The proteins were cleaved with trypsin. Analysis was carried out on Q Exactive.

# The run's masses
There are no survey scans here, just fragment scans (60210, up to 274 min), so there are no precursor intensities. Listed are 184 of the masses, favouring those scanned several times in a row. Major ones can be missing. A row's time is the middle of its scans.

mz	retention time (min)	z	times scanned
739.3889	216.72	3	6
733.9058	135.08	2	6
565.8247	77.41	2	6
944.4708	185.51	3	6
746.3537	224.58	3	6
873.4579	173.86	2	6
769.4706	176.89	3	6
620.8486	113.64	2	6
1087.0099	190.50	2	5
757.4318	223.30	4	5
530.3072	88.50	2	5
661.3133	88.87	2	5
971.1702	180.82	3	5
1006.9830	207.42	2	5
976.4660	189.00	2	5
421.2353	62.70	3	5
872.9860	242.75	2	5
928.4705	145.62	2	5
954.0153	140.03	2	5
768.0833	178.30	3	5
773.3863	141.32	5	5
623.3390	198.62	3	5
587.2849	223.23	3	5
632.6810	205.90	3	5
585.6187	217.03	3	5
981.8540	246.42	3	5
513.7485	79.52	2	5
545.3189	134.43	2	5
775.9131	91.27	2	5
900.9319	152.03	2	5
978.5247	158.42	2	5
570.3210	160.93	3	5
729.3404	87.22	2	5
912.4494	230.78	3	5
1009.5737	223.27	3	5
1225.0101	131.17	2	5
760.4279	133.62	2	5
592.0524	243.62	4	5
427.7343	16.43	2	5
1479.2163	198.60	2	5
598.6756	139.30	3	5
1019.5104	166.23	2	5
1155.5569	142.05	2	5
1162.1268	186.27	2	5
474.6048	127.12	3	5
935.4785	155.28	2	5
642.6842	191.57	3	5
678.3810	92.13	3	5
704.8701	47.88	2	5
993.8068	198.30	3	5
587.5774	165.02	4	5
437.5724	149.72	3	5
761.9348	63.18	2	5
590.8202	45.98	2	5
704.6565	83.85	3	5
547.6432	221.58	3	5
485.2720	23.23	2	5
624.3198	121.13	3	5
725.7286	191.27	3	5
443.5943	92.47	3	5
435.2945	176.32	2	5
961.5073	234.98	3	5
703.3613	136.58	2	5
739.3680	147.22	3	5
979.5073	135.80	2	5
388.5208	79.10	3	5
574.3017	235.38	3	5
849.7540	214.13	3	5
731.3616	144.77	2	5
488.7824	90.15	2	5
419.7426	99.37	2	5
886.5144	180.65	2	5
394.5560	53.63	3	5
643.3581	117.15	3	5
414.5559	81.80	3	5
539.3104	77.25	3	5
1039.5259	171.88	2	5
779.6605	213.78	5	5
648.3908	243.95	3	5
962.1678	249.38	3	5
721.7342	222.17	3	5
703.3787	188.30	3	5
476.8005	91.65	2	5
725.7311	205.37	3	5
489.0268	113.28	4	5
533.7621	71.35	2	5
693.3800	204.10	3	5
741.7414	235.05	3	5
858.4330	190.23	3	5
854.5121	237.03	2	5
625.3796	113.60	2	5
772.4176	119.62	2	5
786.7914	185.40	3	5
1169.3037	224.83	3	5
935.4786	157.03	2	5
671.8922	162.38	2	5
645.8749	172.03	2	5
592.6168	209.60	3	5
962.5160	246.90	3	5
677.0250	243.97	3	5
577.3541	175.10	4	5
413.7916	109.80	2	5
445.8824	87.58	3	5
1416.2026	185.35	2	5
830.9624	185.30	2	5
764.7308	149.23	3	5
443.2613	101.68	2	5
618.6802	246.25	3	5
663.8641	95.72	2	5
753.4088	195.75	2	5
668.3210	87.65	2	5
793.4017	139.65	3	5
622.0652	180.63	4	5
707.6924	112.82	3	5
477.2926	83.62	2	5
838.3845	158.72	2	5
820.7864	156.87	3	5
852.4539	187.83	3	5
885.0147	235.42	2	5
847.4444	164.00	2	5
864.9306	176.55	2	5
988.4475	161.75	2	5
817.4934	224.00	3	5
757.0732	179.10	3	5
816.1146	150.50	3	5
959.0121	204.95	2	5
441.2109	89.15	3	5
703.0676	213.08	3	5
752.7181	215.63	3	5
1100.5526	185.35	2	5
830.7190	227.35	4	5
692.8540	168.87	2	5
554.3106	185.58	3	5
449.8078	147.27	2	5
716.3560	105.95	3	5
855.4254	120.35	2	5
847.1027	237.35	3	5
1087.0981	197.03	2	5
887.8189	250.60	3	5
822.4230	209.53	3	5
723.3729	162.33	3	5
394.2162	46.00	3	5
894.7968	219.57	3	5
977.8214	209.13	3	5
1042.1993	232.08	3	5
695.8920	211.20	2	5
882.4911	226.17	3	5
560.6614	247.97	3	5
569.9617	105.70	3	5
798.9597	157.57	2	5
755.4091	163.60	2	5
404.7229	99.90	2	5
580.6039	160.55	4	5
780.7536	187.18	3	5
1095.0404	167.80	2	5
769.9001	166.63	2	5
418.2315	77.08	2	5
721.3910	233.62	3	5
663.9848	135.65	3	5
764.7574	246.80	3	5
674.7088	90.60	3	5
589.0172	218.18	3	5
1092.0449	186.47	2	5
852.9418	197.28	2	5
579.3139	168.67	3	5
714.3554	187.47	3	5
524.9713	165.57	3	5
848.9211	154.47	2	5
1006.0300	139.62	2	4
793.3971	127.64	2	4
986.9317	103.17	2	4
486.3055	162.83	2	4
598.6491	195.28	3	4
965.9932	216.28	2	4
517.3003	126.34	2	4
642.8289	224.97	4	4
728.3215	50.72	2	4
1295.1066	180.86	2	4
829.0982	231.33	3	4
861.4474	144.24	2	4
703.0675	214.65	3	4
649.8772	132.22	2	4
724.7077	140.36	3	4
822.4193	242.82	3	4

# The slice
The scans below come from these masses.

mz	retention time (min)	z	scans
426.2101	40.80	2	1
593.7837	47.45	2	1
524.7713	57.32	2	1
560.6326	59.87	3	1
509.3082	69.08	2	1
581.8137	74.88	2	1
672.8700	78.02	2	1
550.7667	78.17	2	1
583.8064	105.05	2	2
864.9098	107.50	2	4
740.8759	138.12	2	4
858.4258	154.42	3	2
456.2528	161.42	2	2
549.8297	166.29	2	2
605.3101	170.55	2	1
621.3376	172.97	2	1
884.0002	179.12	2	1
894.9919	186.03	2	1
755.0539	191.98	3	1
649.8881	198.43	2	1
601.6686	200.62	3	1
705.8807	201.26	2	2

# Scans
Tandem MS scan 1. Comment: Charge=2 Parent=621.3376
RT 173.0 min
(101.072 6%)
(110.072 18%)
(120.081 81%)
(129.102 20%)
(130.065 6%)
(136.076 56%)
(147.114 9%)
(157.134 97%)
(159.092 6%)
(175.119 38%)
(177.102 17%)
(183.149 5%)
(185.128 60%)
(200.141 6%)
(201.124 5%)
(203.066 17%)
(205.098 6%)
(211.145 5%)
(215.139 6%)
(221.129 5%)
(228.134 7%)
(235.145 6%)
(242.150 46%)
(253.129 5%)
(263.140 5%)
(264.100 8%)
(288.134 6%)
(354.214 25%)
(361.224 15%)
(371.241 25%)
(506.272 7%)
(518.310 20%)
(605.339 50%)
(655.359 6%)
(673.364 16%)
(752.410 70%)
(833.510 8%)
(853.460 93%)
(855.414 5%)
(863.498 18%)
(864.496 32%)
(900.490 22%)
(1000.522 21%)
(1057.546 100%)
Peak labels:
y1	175.119
y3	371.241
y4	518.310
y5	605.339
y6	752.410
y7	853.460
y8	1000.522
y9	1057.546
b2	185.128
b3	242.150
y3-NH3	354.214
a2	157.134
internal-GF-CO	177.102
internal-GF	205.098
imm(F)	120.081
Best hit: ALGFTFSFPVR (99%)

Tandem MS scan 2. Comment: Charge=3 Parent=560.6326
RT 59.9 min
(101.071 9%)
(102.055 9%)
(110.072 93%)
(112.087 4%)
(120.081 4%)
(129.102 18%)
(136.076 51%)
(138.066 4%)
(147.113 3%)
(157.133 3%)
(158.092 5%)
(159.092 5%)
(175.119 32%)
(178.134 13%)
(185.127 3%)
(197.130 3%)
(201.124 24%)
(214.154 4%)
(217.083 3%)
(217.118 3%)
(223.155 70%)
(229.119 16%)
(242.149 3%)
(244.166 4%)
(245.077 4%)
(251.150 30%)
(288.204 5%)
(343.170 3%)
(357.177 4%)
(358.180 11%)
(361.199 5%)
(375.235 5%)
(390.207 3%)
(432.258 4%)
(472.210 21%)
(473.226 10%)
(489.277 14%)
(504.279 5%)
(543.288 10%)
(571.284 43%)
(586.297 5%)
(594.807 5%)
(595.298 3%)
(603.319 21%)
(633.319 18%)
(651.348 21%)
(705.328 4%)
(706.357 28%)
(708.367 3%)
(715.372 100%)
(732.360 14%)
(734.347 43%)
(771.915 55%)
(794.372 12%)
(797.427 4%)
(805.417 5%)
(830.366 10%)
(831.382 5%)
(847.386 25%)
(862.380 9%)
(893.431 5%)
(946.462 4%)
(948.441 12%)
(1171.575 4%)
Peak labels:
y1	175.119
y3	375.235
y4	504.279
y5	633.319
y7	862.380
y10++	594.807
y11++	651.348
y12++	715.372
y13++	771.915
b2	251.150
y1-NH3	158.092
y10-NH3	1171.575
b3-H2O	361.199
a2	223.155
internal-LA-CO	157.133
internal-LA	185.127
internal-LS	201.124
internal-IQ-CO	214.154
internal-DE-CO	217.083
internal-IQ	242.149
internal-DE	245.077
imm(Q)	101.071
imm(E)	102.055
imm(H)	110.072
imm(R-NH3)	112.087
Best hit: HIQLAVRNDEELSR (99%)

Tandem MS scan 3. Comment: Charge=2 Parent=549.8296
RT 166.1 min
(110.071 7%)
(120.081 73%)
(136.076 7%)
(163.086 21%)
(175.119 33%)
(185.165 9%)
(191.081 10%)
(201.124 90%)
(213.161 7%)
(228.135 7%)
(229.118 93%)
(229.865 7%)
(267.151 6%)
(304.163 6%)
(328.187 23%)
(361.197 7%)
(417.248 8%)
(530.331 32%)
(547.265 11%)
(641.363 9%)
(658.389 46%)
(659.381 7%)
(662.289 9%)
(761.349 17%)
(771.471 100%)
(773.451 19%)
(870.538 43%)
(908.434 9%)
Peak labels:
y1	175.119
y2	304.163
y3	417.248
y4	530.331
y5	658.389
y6	771.471
y7	870.538
b2	229.118
b3	328.187
y5-NH3	641.363
a2	201.124
internal-LV-CO	185.165
internal-LV	213.161
Best hit: DLVLQLLER (99%)

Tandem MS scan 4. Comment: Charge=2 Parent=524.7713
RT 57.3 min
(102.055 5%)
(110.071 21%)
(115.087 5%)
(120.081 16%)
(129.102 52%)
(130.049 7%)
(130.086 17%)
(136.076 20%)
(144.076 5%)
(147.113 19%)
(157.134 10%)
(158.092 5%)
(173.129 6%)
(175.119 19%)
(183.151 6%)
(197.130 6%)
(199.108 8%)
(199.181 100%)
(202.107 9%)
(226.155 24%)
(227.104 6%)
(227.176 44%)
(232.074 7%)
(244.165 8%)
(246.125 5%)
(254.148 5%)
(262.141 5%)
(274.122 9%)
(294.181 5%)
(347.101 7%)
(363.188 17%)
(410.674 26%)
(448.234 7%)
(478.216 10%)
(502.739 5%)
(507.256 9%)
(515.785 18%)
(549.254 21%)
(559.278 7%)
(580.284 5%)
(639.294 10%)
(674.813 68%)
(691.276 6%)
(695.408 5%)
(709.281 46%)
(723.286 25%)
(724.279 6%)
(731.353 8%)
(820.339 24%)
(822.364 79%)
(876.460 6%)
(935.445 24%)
Peak labels:
y1	147.113
y2	262.141
y3	363.188
y4	478.216
y5	549.254
y6	709.281
y7	822.364
y8	935.445
b2	227.176
y1-H2O	129.102
y1-NH3	130.086
y6-H2O	691.276
a2	199.181
internal-C(+57.02)A	232.074
internal-LC(+57.02)	274.122
internal-C(+57.02)AD	347.101
Best hit: ILLC(+57.02)ADTDK (99%)

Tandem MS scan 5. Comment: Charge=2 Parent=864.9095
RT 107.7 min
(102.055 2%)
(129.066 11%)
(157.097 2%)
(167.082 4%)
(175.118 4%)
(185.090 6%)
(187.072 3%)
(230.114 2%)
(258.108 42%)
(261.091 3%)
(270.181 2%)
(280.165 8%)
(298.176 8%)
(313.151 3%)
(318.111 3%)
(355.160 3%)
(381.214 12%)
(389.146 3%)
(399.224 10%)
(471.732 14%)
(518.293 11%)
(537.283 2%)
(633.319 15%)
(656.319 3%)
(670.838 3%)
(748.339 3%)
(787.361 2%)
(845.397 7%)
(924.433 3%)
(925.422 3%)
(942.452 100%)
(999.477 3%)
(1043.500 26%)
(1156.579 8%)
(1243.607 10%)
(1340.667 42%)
Peak labels:
y1	175.118
y4	518.293
y5	633.319
y6	748.339
y7	845.397
y8	942.452
y8++	471.732
y9	1043.500
y10	1156.579
y11	1243.607
y12	1340.667
y12++	670.838
b2	129.066
b3	258.108
b4	389.146
b8	787.361
y8-H2O	924.433
y8-NH3	925.422
a3	230.114
internal-PS-CO	157.097
internal-PS-H2O	167.082
internal-PS	185.090
internal-GE	187.072
internal-EM	261.091
internal-PSL-H2O	280.165
internal-PSL	298.176
internal-GEM	318.111
internal-PSLT	399.224
imm(E)	102.055
Best hit: AGEMPSLTPPDDE(+14.02)SIR (80%); AGEMPSLTPPDD(+14.02)ESIR (5%)

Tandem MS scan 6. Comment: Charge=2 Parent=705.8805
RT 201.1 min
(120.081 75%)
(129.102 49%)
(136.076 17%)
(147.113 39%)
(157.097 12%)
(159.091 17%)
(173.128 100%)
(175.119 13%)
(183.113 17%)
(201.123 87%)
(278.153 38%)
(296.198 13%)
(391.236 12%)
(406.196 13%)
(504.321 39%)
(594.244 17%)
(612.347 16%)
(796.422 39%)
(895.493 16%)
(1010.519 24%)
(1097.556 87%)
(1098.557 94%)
Peak labels:
y1	147.113
y2	278.153
y3	391.236
y4	504.321
y6	796.422
y7	895.493
y8	1010.519
y9	1097.556
b2	201.123
y1-H2O	129.102
b2-H2O	183.113
b3-H2O	296.198
a2	173.128
internal-EYL	406.196
imm(Y)	136.076
y9 M+1	1098.557
Best hit: LSISDVEYLLMK (99%)

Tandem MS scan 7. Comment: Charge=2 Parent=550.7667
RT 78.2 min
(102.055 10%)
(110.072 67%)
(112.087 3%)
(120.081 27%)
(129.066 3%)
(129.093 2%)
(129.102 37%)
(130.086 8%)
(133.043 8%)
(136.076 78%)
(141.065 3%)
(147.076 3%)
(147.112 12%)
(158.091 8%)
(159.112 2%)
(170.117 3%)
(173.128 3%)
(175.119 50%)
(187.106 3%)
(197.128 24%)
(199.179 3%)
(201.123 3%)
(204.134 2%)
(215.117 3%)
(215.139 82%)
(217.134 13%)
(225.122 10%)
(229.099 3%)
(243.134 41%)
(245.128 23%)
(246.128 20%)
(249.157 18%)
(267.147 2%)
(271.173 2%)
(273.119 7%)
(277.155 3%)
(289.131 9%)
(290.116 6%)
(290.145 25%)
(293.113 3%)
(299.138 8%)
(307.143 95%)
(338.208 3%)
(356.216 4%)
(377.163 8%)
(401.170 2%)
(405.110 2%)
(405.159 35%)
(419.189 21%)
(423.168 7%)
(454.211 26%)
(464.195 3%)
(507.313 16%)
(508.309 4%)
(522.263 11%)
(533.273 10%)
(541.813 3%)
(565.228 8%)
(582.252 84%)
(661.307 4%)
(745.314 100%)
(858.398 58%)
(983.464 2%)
Peak labels:
y1	175.119
y2	290.145
y3	419.189
y4	582.252
y5	745.314
y6	858.398
b2	243.134
b3	356.216
y1-NH3	158.091
y2-NH3	273.119
y4-NH3	565.228
b2-H2O	225.122
b3-H2O	338.208
a1	102.055
a2	215.139
internal-LY-CO	249.157
internal-LY	277.155
internal-YE	293.113
imm(R-NH3)	112.087
imm(Y)	136.076
Best hit: ELLYYEDR (99%)

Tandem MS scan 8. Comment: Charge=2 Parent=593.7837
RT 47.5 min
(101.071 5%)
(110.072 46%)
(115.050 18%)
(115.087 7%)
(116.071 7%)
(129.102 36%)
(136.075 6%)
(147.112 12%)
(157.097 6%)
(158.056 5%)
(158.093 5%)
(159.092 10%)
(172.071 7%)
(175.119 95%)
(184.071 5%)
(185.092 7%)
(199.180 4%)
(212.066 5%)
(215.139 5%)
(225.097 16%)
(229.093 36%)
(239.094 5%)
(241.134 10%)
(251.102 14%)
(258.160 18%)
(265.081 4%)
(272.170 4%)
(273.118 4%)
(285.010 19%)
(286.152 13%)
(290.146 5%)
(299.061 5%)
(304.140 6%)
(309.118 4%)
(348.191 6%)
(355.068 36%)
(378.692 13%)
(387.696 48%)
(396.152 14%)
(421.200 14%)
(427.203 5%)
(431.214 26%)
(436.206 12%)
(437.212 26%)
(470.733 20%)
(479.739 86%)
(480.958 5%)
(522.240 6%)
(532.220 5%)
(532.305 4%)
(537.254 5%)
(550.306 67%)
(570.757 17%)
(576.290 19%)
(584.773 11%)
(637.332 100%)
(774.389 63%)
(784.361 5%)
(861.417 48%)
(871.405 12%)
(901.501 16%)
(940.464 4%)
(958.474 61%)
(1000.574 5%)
Peak labels:
y1	175.119
y2	290.146
y3	437.212
y5	637.332
y6	774.389
y6++	387.696
y7	861.417
y7++	431.214
y8	958.474
y8++	479.739
b2	115.050
b3	229.093
y1-NH3	158.093
y2-NH3	273.118
y6-H2O++	378.692
y8-H2O	940.464
y8-H2O++	470.733
b3-NH3	212.066
b4-NH3	309.118
b5-NH3	396.152
b6-H2O	532.220
precursor-H2O++	584.773
internal-PS-CO	157.097
internal-GN	172.071
internal-PS	185.092
internal-SH	225.097
internal-SIF	348.191
imm(H)	110.072
Best hit: GGNPSHSIFDR (99%)

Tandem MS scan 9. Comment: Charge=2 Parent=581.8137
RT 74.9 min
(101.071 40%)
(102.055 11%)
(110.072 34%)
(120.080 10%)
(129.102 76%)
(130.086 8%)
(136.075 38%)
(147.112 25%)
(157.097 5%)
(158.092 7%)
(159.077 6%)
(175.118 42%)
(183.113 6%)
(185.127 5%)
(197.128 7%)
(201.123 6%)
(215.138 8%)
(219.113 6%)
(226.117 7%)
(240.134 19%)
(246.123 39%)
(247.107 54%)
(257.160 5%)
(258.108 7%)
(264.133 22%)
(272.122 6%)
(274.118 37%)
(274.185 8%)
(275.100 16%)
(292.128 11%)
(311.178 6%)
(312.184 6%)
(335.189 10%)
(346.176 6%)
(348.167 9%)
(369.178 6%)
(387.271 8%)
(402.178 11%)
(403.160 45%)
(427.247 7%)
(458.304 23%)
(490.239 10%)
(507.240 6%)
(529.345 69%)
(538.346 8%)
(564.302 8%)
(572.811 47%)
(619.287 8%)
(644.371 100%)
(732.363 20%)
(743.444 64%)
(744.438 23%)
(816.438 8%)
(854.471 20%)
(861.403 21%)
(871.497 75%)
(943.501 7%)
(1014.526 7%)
Peak labels:
y1	175.118
y2	274.185
y3	387.271
y4	458.304
y5	529.345
y6	644.371
y7	743.444
y8	871.497
b2	292.128
y1-NH3	158.092
y2-NH3	257.160
y8-NH3	854.471
y8-H2O++	427.247
b2-H2O	274.118
b2-NH3	275.100
b3-H2O	402.178
b3-NH3	403.160
a1	101.071
a2	264.133
precursor-H2O++	572.811
internal-AI	185.127
internal-DAA	258.108
imm(Y)	136.075
Best hit: QYQVDAAIVR (99%)

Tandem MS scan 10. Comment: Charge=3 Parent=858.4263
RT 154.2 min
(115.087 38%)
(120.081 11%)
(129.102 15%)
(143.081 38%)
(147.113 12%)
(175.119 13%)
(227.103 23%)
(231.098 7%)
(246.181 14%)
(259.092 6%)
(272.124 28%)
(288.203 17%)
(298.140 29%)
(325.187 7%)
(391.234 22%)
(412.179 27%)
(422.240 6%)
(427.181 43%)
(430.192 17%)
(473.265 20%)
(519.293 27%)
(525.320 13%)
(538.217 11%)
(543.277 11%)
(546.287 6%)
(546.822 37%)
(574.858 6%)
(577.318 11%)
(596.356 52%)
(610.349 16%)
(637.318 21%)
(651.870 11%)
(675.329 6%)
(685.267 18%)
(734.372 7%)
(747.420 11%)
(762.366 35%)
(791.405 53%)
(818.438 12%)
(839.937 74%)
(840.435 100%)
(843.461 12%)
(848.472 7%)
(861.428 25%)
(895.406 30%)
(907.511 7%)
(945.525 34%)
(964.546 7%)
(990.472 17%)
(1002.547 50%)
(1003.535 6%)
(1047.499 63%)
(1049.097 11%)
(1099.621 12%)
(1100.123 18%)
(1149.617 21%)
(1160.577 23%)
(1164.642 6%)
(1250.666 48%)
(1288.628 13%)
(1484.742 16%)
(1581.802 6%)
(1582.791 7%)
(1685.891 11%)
Peak labels: no assignments
Best hit: unassigned

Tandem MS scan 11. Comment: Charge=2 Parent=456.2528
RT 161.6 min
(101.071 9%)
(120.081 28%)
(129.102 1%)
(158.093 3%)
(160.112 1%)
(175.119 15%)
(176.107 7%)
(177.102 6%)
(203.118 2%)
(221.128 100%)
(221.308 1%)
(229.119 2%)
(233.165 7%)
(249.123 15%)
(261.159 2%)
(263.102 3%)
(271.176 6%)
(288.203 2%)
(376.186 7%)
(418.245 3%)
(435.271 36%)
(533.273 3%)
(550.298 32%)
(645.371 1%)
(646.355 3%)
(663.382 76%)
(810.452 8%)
Peak labels:
y1	175.119
y2	288.203
y3	435.271
y4	550.298
y5	663.382
y6	810.452
b2	249.123
y1-NH3	158.093
y2-NH3	271.176
y3-NH3	418.245
y4-NH3	533.273
y5-H2O	645.371
y5-NH3	646.355
a2	221.128
internal-LD	229.119
internal-FL-CO	233.165
internal-FL	261.159
internal-DF	263.102
internal-FLD	376.186
imm(F)	120.081
Best hit: TFLDFLR (99%)

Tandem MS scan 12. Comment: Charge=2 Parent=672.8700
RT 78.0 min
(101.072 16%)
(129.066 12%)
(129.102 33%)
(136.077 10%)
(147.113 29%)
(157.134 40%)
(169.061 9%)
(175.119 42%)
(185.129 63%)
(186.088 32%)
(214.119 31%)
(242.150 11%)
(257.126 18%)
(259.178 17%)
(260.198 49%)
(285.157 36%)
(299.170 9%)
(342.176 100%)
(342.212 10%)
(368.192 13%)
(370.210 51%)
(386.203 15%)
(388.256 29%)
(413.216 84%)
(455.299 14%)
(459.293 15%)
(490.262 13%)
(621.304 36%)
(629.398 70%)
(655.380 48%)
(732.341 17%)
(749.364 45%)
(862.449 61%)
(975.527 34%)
Peak labels:
y1	147.113
y4	490.262
y5	621.304
y6	749.364
y7	862.449
y8	975.527
b2	185.129
b3	242.150
b4	370.210
y1-H2O	129.102
y3-NH3	386.203
y6-NH3	732.341
a2	157.134
a4	342.212
internal-AGQ	257.126
internal-GQI	299.170
imm(Q)	101.072
Best hit: LAGQIIQMSQQK (99%)

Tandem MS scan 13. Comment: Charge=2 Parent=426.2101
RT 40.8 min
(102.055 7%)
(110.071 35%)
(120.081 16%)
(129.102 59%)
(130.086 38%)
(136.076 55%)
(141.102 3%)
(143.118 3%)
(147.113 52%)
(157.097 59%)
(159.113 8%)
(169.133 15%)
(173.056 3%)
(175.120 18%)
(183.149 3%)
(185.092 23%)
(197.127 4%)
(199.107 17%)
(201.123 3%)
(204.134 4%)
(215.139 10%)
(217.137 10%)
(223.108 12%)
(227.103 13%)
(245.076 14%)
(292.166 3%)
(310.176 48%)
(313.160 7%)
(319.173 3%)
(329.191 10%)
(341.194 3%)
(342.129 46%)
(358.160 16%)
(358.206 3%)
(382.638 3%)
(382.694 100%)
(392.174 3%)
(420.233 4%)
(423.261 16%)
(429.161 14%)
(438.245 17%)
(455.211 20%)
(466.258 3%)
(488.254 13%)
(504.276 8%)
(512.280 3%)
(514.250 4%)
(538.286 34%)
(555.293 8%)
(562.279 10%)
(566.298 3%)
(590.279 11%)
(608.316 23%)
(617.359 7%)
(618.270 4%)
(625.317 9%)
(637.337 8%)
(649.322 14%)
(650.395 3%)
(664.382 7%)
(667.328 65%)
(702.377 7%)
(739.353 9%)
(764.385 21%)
Peak labels:
y1	147.113
y2	310.176
y3	423.261
y4	538.286
y5	667.328
y6	764.385
y6++	382.694
b2	185.092
b4	429.161
y1-H2O	129.102
y1-NH3	130.086
y2-H2O	292.166
y5-H2O	649.322
a2	157.097
internal-PE-CO	199.107
internal-PE	227.103
internal-ED	245.076
internal-PED	342.129
internal-EDI	358.160
internal-PEDI	455.211
imm(E)	102.055
imm(Y)	136.076
Best hit: SPEDIYK (99%)

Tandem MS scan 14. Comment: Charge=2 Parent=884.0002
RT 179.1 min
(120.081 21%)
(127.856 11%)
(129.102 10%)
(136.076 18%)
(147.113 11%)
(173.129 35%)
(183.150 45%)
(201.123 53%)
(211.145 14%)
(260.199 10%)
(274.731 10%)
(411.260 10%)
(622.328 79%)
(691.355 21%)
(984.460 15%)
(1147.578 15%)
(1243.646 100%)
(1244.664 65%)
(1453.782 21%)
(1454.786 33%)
Peak labels:
y1	147.113
y2	260.199
y7	691.355
y13	1243.646
y13++	622.328
y15	1453.782
b2	201.123
b4	411.260
y1-H2O	129.102
a2	173.129
internal-LP-CO	183.150
internal-LP	211.145
y15 M+1	1454.786
Best hit: SLLPLPGGDLLTGGTDLK (90%)

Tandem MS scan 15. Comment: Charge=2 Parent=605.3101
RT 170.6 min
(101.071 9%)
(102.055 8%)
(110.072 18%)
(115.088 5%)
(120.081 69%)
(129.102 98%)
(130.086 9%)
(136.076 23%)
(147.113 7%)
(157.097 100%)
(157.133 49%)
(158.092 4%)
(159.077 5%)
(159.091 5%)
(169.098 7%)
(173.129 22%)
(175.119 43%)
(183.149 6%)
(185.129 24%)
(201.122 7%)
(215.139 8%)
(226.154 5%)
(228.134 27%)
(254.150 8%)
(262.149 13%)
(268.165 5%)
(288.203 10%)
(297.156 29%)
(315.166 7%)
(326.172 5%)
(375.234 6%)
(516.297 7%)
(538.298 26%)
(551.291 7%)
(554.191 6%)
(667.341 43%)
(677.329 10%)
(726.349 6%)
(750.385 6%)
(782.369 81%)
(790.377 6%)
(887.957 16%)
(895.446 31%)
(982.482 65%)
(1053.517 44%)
Peak labels:
y1	175.119
y2	262.149
y3	375.234
y4	538.298
y5	667.341
y6	782.369
y7	895.446
y8	982.482
y9	1053.517
b1	157.097
b2	228.134
b3	315.166
y1-NH3	158.092
b3-H2O	297.156
a1	129.102
internal-AS	159.077
internal-SL-CO	173.129
internal-SL	201.122
imm(E)	102.055
imm(Y)	136.076
Best hit: (+43.01)-LASLDEYISR (90%)

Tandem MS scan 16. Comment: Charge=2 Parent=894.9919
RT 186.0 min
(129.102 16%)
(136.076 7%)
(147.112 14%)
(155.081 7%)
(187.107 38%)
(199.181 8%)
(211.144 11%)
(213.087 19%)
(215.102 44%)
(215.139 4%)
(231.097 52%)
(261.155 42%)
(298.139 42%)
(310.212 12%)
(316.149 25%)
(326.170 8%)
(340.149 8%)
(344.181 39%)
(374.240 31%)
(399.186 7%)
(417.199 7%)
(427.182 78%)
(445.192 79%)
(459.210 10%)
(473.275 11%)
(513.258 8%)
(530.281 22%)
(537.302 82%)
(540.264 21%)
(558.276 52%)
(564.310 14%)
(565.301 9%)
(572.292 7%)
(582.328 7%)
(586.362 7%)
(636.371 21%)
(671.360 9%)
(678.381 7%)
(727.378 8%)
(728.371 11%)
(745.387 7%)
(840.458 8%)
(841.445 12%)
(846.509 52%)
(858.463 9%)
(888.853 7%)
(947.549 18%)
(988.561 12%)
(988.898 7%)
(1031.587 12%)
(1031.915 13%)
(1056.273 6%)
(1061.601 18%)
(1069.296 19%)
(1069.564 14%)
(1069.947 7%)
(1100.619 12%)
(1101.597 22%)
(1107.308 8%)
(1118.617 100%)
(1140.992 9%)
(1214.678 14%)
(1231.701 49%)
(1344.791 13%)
Peak labels:
y1	147.112
y2	261.155
y3	374.240
y4	537.302
y5	636.371
y7	846.509
y8	947.549
y9	1061.601
y10	1118.617
y11	1231.701
y12	1344.791
b2	215.102
b3	316.149
b4	445.192
b5	558.276
b6	671.360
y1-H2O	129.102
y10-NH3	1101.597
y11-NH3	1214.678
b3-H2O	298.139
b4-H2O	427.182
b5-H2O	540.264
a2	187.107
a4	417.199
a5	530.281
internal-PL	211.144
internal-TE-H2O	213.087
internal-TE	231.097
internal-PLV	310.212
internal-TEL-H2O	326.170
internal-TEL	344.181
internal-PLVY	473.275
internal-PLVYL	586.362
imm(Y)	136.076
Best hit: DVTELIGNTPLVYLNK (99%)

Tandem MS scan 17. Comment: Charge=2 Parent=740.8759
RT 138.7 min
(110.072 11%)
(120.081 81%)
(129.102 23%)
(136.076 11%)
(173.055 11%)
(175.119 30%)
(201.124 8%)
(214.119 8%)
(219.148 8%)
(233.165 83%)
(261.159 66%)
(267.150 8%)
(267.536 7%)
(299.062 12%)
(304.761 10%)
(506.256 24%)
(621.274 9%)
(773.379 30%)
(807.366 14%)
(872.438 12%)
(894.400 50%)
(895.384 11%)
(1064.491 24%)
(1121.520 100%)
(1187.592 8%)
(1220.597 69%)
Peak labels:
y1	175.119
y4	506.256
y5	621.274
y6	807.366
y7	894.400
y9	1064.491
y10	1121.520
y11	1220.597
b2	261.159
a2	233.165
internal-LS	201.124
internal-VGG	214.119
imm(F)	120.081
Best hit: IFVGGLSWDTTER (99%)

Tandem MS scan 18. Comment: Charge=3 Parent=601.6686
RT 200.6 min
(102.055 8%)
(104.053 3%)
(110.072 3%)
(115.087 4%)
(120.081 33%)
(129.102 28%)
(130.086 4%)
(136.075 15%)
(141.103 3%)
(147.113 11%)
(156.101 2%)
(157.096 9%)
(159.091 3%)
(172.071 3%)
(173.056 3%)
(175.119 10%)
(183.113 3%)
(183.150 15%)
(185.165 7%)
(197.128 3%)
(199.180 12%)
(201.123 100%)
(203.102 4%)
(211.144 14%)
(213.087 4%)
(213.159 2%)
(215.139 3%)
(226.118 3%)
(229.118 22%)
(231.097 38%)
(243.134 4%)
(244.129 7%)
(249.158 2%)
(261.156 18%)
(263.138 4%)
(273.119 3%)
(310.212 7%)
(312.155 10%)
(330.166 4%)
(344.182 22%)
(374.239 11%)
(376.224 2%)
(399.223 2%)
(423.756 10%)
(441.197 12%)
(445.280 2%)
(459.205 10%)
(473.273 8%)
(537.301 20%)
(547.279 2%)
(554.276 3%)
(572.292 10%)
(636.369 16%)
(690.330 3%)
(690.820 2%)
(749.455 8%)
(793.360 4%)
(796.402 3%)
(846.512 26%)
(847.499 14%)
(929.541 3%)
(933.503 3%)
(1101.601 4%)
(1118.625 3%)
Peak labels: no assignments
Best hit: no confident match

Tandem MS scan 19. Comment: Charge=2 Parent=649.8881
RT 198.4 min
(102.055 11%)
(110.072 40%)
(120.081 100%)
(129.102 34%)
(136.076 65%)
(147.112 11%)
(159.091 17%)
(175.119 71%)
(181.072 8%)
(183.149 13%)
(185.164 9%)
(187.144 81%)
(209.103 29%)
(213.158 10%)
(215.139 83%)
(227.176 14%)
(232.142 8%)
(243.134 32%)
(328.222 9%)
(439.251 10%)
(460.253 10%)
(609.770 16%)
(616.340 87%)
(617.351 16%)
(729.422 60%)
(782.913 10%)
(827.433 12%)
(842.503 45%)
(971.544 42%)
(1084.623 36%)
Peak labels:
y1	175.119
y4	460.253
y6	616.340
y7	729.422
y8	842.503
y9	971.544
y10	1084.623
b2	215.139
b3	328.222
b4-H2O	439.251
a2	187.144
internal-LL	227.176
internal-LE	243.134
imm(E)	102.055
Best hit: TLLELLGVVADR (99%)

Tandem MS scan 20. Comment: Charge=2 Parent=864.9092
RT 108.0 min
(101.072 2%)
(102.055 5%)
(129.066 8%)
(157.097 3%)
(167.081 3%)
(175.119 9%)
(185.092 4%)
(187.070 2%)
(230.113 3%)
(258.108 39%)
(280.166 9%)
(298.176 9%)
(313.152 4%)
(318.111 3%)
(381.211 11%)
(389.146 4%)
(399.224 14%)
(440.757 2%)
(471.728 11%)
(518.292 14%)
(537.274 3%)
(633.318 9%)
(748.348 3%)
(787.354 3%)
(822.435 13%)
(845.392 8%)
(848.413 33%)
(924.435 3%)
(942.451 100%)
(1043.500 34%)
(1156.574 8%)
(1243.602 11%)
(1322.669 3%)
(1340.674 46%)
Peak labels:
y1	175.119
y4	518.292
y5	633.318
y6	748.348
y7	845.392
y8	942.451
y8++	471.728
y9	1043.500
y10	1156.574
y11	1243.602
y12	1340.674
b2	129.066
b3	258.108
b4	389.146
b8	787.354
y8-H2O	924.435
y12-H2O	1322.669
a2	101.072
a3	230.113
internal-PS-CO	157.097
internal-PS-H2O	167.081
internal-PS	185.092
internal-GE	187.070
internal-PSL-H2O	280.166
internal-PSL	298.176
internal-GEM	318.111
internal-PSLT	399.224
imm(E)	102.055
Best hit: AGEMPSLTPPDDE(+14.02)SIR (80%)

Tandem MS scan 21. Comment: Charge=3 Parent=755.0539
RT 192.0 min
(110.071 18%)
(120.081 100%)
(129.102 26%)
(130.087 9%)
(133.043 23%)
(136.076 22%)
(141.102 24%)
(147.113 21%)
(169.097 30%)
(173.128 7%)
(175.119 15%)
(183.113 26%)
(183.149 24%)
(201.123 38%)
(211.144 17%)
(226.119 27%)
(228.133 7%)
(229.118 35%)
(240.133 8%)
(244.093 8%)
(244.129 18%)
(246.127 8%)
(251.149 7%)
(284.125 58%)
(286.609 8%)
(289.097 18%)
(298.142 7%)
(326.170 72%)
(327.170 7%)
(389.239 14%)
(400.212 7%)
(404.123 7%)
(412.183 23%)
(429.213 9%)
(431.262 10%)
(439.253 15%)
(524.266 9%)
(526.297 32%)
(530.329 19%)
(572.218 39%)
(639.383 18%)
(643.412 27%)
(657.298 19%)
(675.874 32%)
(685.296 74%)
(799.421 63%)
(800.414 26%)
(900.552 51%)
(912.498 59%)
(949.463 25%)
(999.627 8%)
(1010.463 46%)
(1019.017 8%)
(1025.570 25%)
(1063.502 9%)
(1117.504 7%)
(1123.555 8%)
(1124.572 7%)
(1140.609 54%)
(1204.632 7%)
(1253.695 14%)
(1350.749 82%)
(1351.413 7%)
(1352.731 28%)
Peak labels:
y1	147.113
y3	389.239
y4	526.297
y5	639.383
y6	799.421
y6++	400.212
y7	912.498
y8	1025.570
y9	1140.609
y10	1253.695
y11	1350.749
y11++	675.874
b2	229.118
b3	326.170
b10	1010.463
b11	1123.555
y1-H2O	129.102
y1-NH3	130.087
a2	201.123
internal-PA-CO	141.102
internal-PA	169.097
internal-LP-CO	183.149
internal-LP	211.144
internal-ADG	244.093
internal-LH	251.149
internal-DPA	284.125
internal-GAC(+57.02)	289.097
internal-DGAC(+57.02)	404.123
internal-PADGA	412.183
internal-LPLD	439.253
internal-IC(+57.02)LH	524.266
internal-PADGAC(+57.02)	572.218
imm(H)	110.071
imm(C(cam))	133.043
Best hit: LDPADGAC(+57.02)LPLDIIC(+57.02)LHLEK (99%)

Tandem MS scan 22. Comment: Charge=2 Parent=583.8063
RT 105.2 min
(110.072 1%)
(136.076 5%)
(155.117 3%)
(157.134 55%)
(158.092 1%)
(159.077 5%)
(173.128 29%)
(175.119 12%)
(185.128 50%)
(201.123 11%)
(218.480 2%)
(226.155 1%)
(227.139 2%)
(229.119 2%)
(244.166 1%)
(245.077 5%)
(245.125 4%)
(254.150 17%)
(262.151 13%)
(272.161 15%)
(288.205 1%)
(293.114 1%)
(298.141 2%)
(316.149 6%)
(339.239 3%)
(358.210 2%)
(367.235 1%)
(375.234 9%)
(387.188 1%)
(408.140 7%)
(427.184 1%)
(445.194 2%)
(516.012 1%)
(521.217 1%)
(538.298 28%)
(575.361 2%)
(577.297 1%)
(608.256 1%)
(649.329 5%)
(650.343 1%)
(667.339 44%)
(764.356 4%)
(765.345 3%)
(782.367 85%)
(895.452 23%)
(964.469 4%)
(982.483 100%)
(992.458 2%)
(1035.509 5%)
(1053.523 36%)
Relative to scan 15, the neutral mass is about 43.01 Da lighter. The peaks in common include that scan's y2, y3, y4, y5, y6, y7, y8 and y9. Moved by the same mass: scan 15's b2 to 185.128, b3 to 272.161.
Peak labels:
y1	175.119
y2	262.151
y3	375.234
y4	538.298
y5	667.339
y6	782.367
y7	895.452
y8	982.483
y9	1053.523
b2	185.128
b3	272.161
y1-NH3	158.092
y2-NH3	245.125
y3-NH3	358.210
y5-H2O	649.329
y6-H2O	764.356
y6-NH3	765.345
y8-H2O	964.469
y9-H2O	1035.509
b3-H2O	254.150
b4-H2O	367.235
a2	157.134
a3	244.166
internal-AS	159.077
internal-SL-CO	173.128
internal-SL	201.123
internal-LD	229.119
internal-DE	245.077
internal-EY	293.114
internal-SLD-H2O	298.141
internal-SLD	316.149
internal-ASLD	387.188
internal-DEY	408.140
internal-SLDE	445.194
imm(Y)	136.076
Best hit: LASLDEYISR (99%)

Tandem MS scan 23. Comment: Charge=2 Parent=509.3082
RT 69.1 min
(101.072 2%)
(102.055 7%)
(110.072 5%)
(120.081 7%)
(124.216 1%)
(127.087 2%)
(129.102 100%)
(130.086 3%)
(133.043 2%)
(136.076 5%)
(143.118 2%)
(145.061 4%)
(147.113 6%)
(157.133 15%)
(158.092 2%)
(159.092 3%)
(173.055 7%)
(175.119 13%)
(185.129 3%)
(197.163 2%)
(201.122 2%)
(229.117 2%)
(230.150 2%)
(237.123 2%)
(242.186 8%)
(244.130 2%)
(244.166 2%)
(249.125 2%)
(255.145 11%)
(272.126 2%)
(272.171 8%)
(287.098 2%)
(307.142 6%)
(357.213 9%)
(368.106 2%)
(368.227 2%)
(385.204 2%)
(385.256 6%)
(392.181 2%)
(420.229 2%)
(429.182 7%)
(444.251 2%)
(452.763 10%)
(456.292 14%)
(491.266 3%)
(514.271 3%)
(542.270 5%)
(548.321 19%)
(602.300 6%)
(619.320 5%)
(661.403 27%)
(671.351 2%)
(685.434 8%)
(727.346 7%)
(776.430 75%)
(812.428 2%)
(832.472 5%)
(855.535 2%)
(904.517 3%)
Peak labels:
y1	175.119
y2	272.171
y3	385.256
y4	548.321
y5	661.403
y6	776.430
y7	904.517
y7++	452.763
b2	242.186
b3	357.213
y1-NH3	158.092
y2-NH3	255.145
y3-NH3	368.227
y7-NH3++	444.251
internal-DI-CO	201.122
internal-DI	229.117
internal-KD	244.130
internal-DIY	392.181
imm(Y)	136.076
Best hit: LKDIYIPR (98%)

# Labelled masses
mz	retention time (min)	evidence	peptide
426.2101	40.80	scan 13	SPEDIYK
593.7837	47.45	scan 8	GGNPSHSIFDR
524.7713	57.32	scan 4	ILLC(+57.02)ADTDK
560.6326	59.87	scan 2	HIQLAVRNDEELSR
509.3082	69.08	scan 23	LKDIYIPR
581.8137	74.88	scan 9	QYQVDAAIVR
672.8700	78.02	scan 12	LAGQIIQMSQQK
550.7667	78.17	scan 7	ELLYYEDR
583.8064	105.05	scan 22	LASLDEYISR
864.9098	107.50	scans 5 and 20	AGEMPSLTPPDDE(+14.02)SIR (uncertain)
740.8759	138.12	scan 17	IFVGGLSWDTTER
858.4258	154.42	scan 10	unknown
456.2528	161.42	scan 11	TFLDFLR
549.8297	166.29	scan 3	DLVLQLLER
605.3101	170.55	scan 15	(+43.01)-LASLDEYISR
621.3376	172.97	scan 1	ALGFTFSFPVR
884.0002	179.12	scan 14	SLLPLPGGDLLTGGTDLK
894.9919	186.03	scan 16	DVTELIGNTPLVYLNK
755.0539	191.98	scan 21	LDPADGAC(+57.02)LPLDIIC(+57.02)LHLEK
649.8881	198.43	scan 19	TLLELLGVVADR
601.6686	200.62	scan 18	unknown
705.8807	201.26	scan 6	LSISDVEYLLMK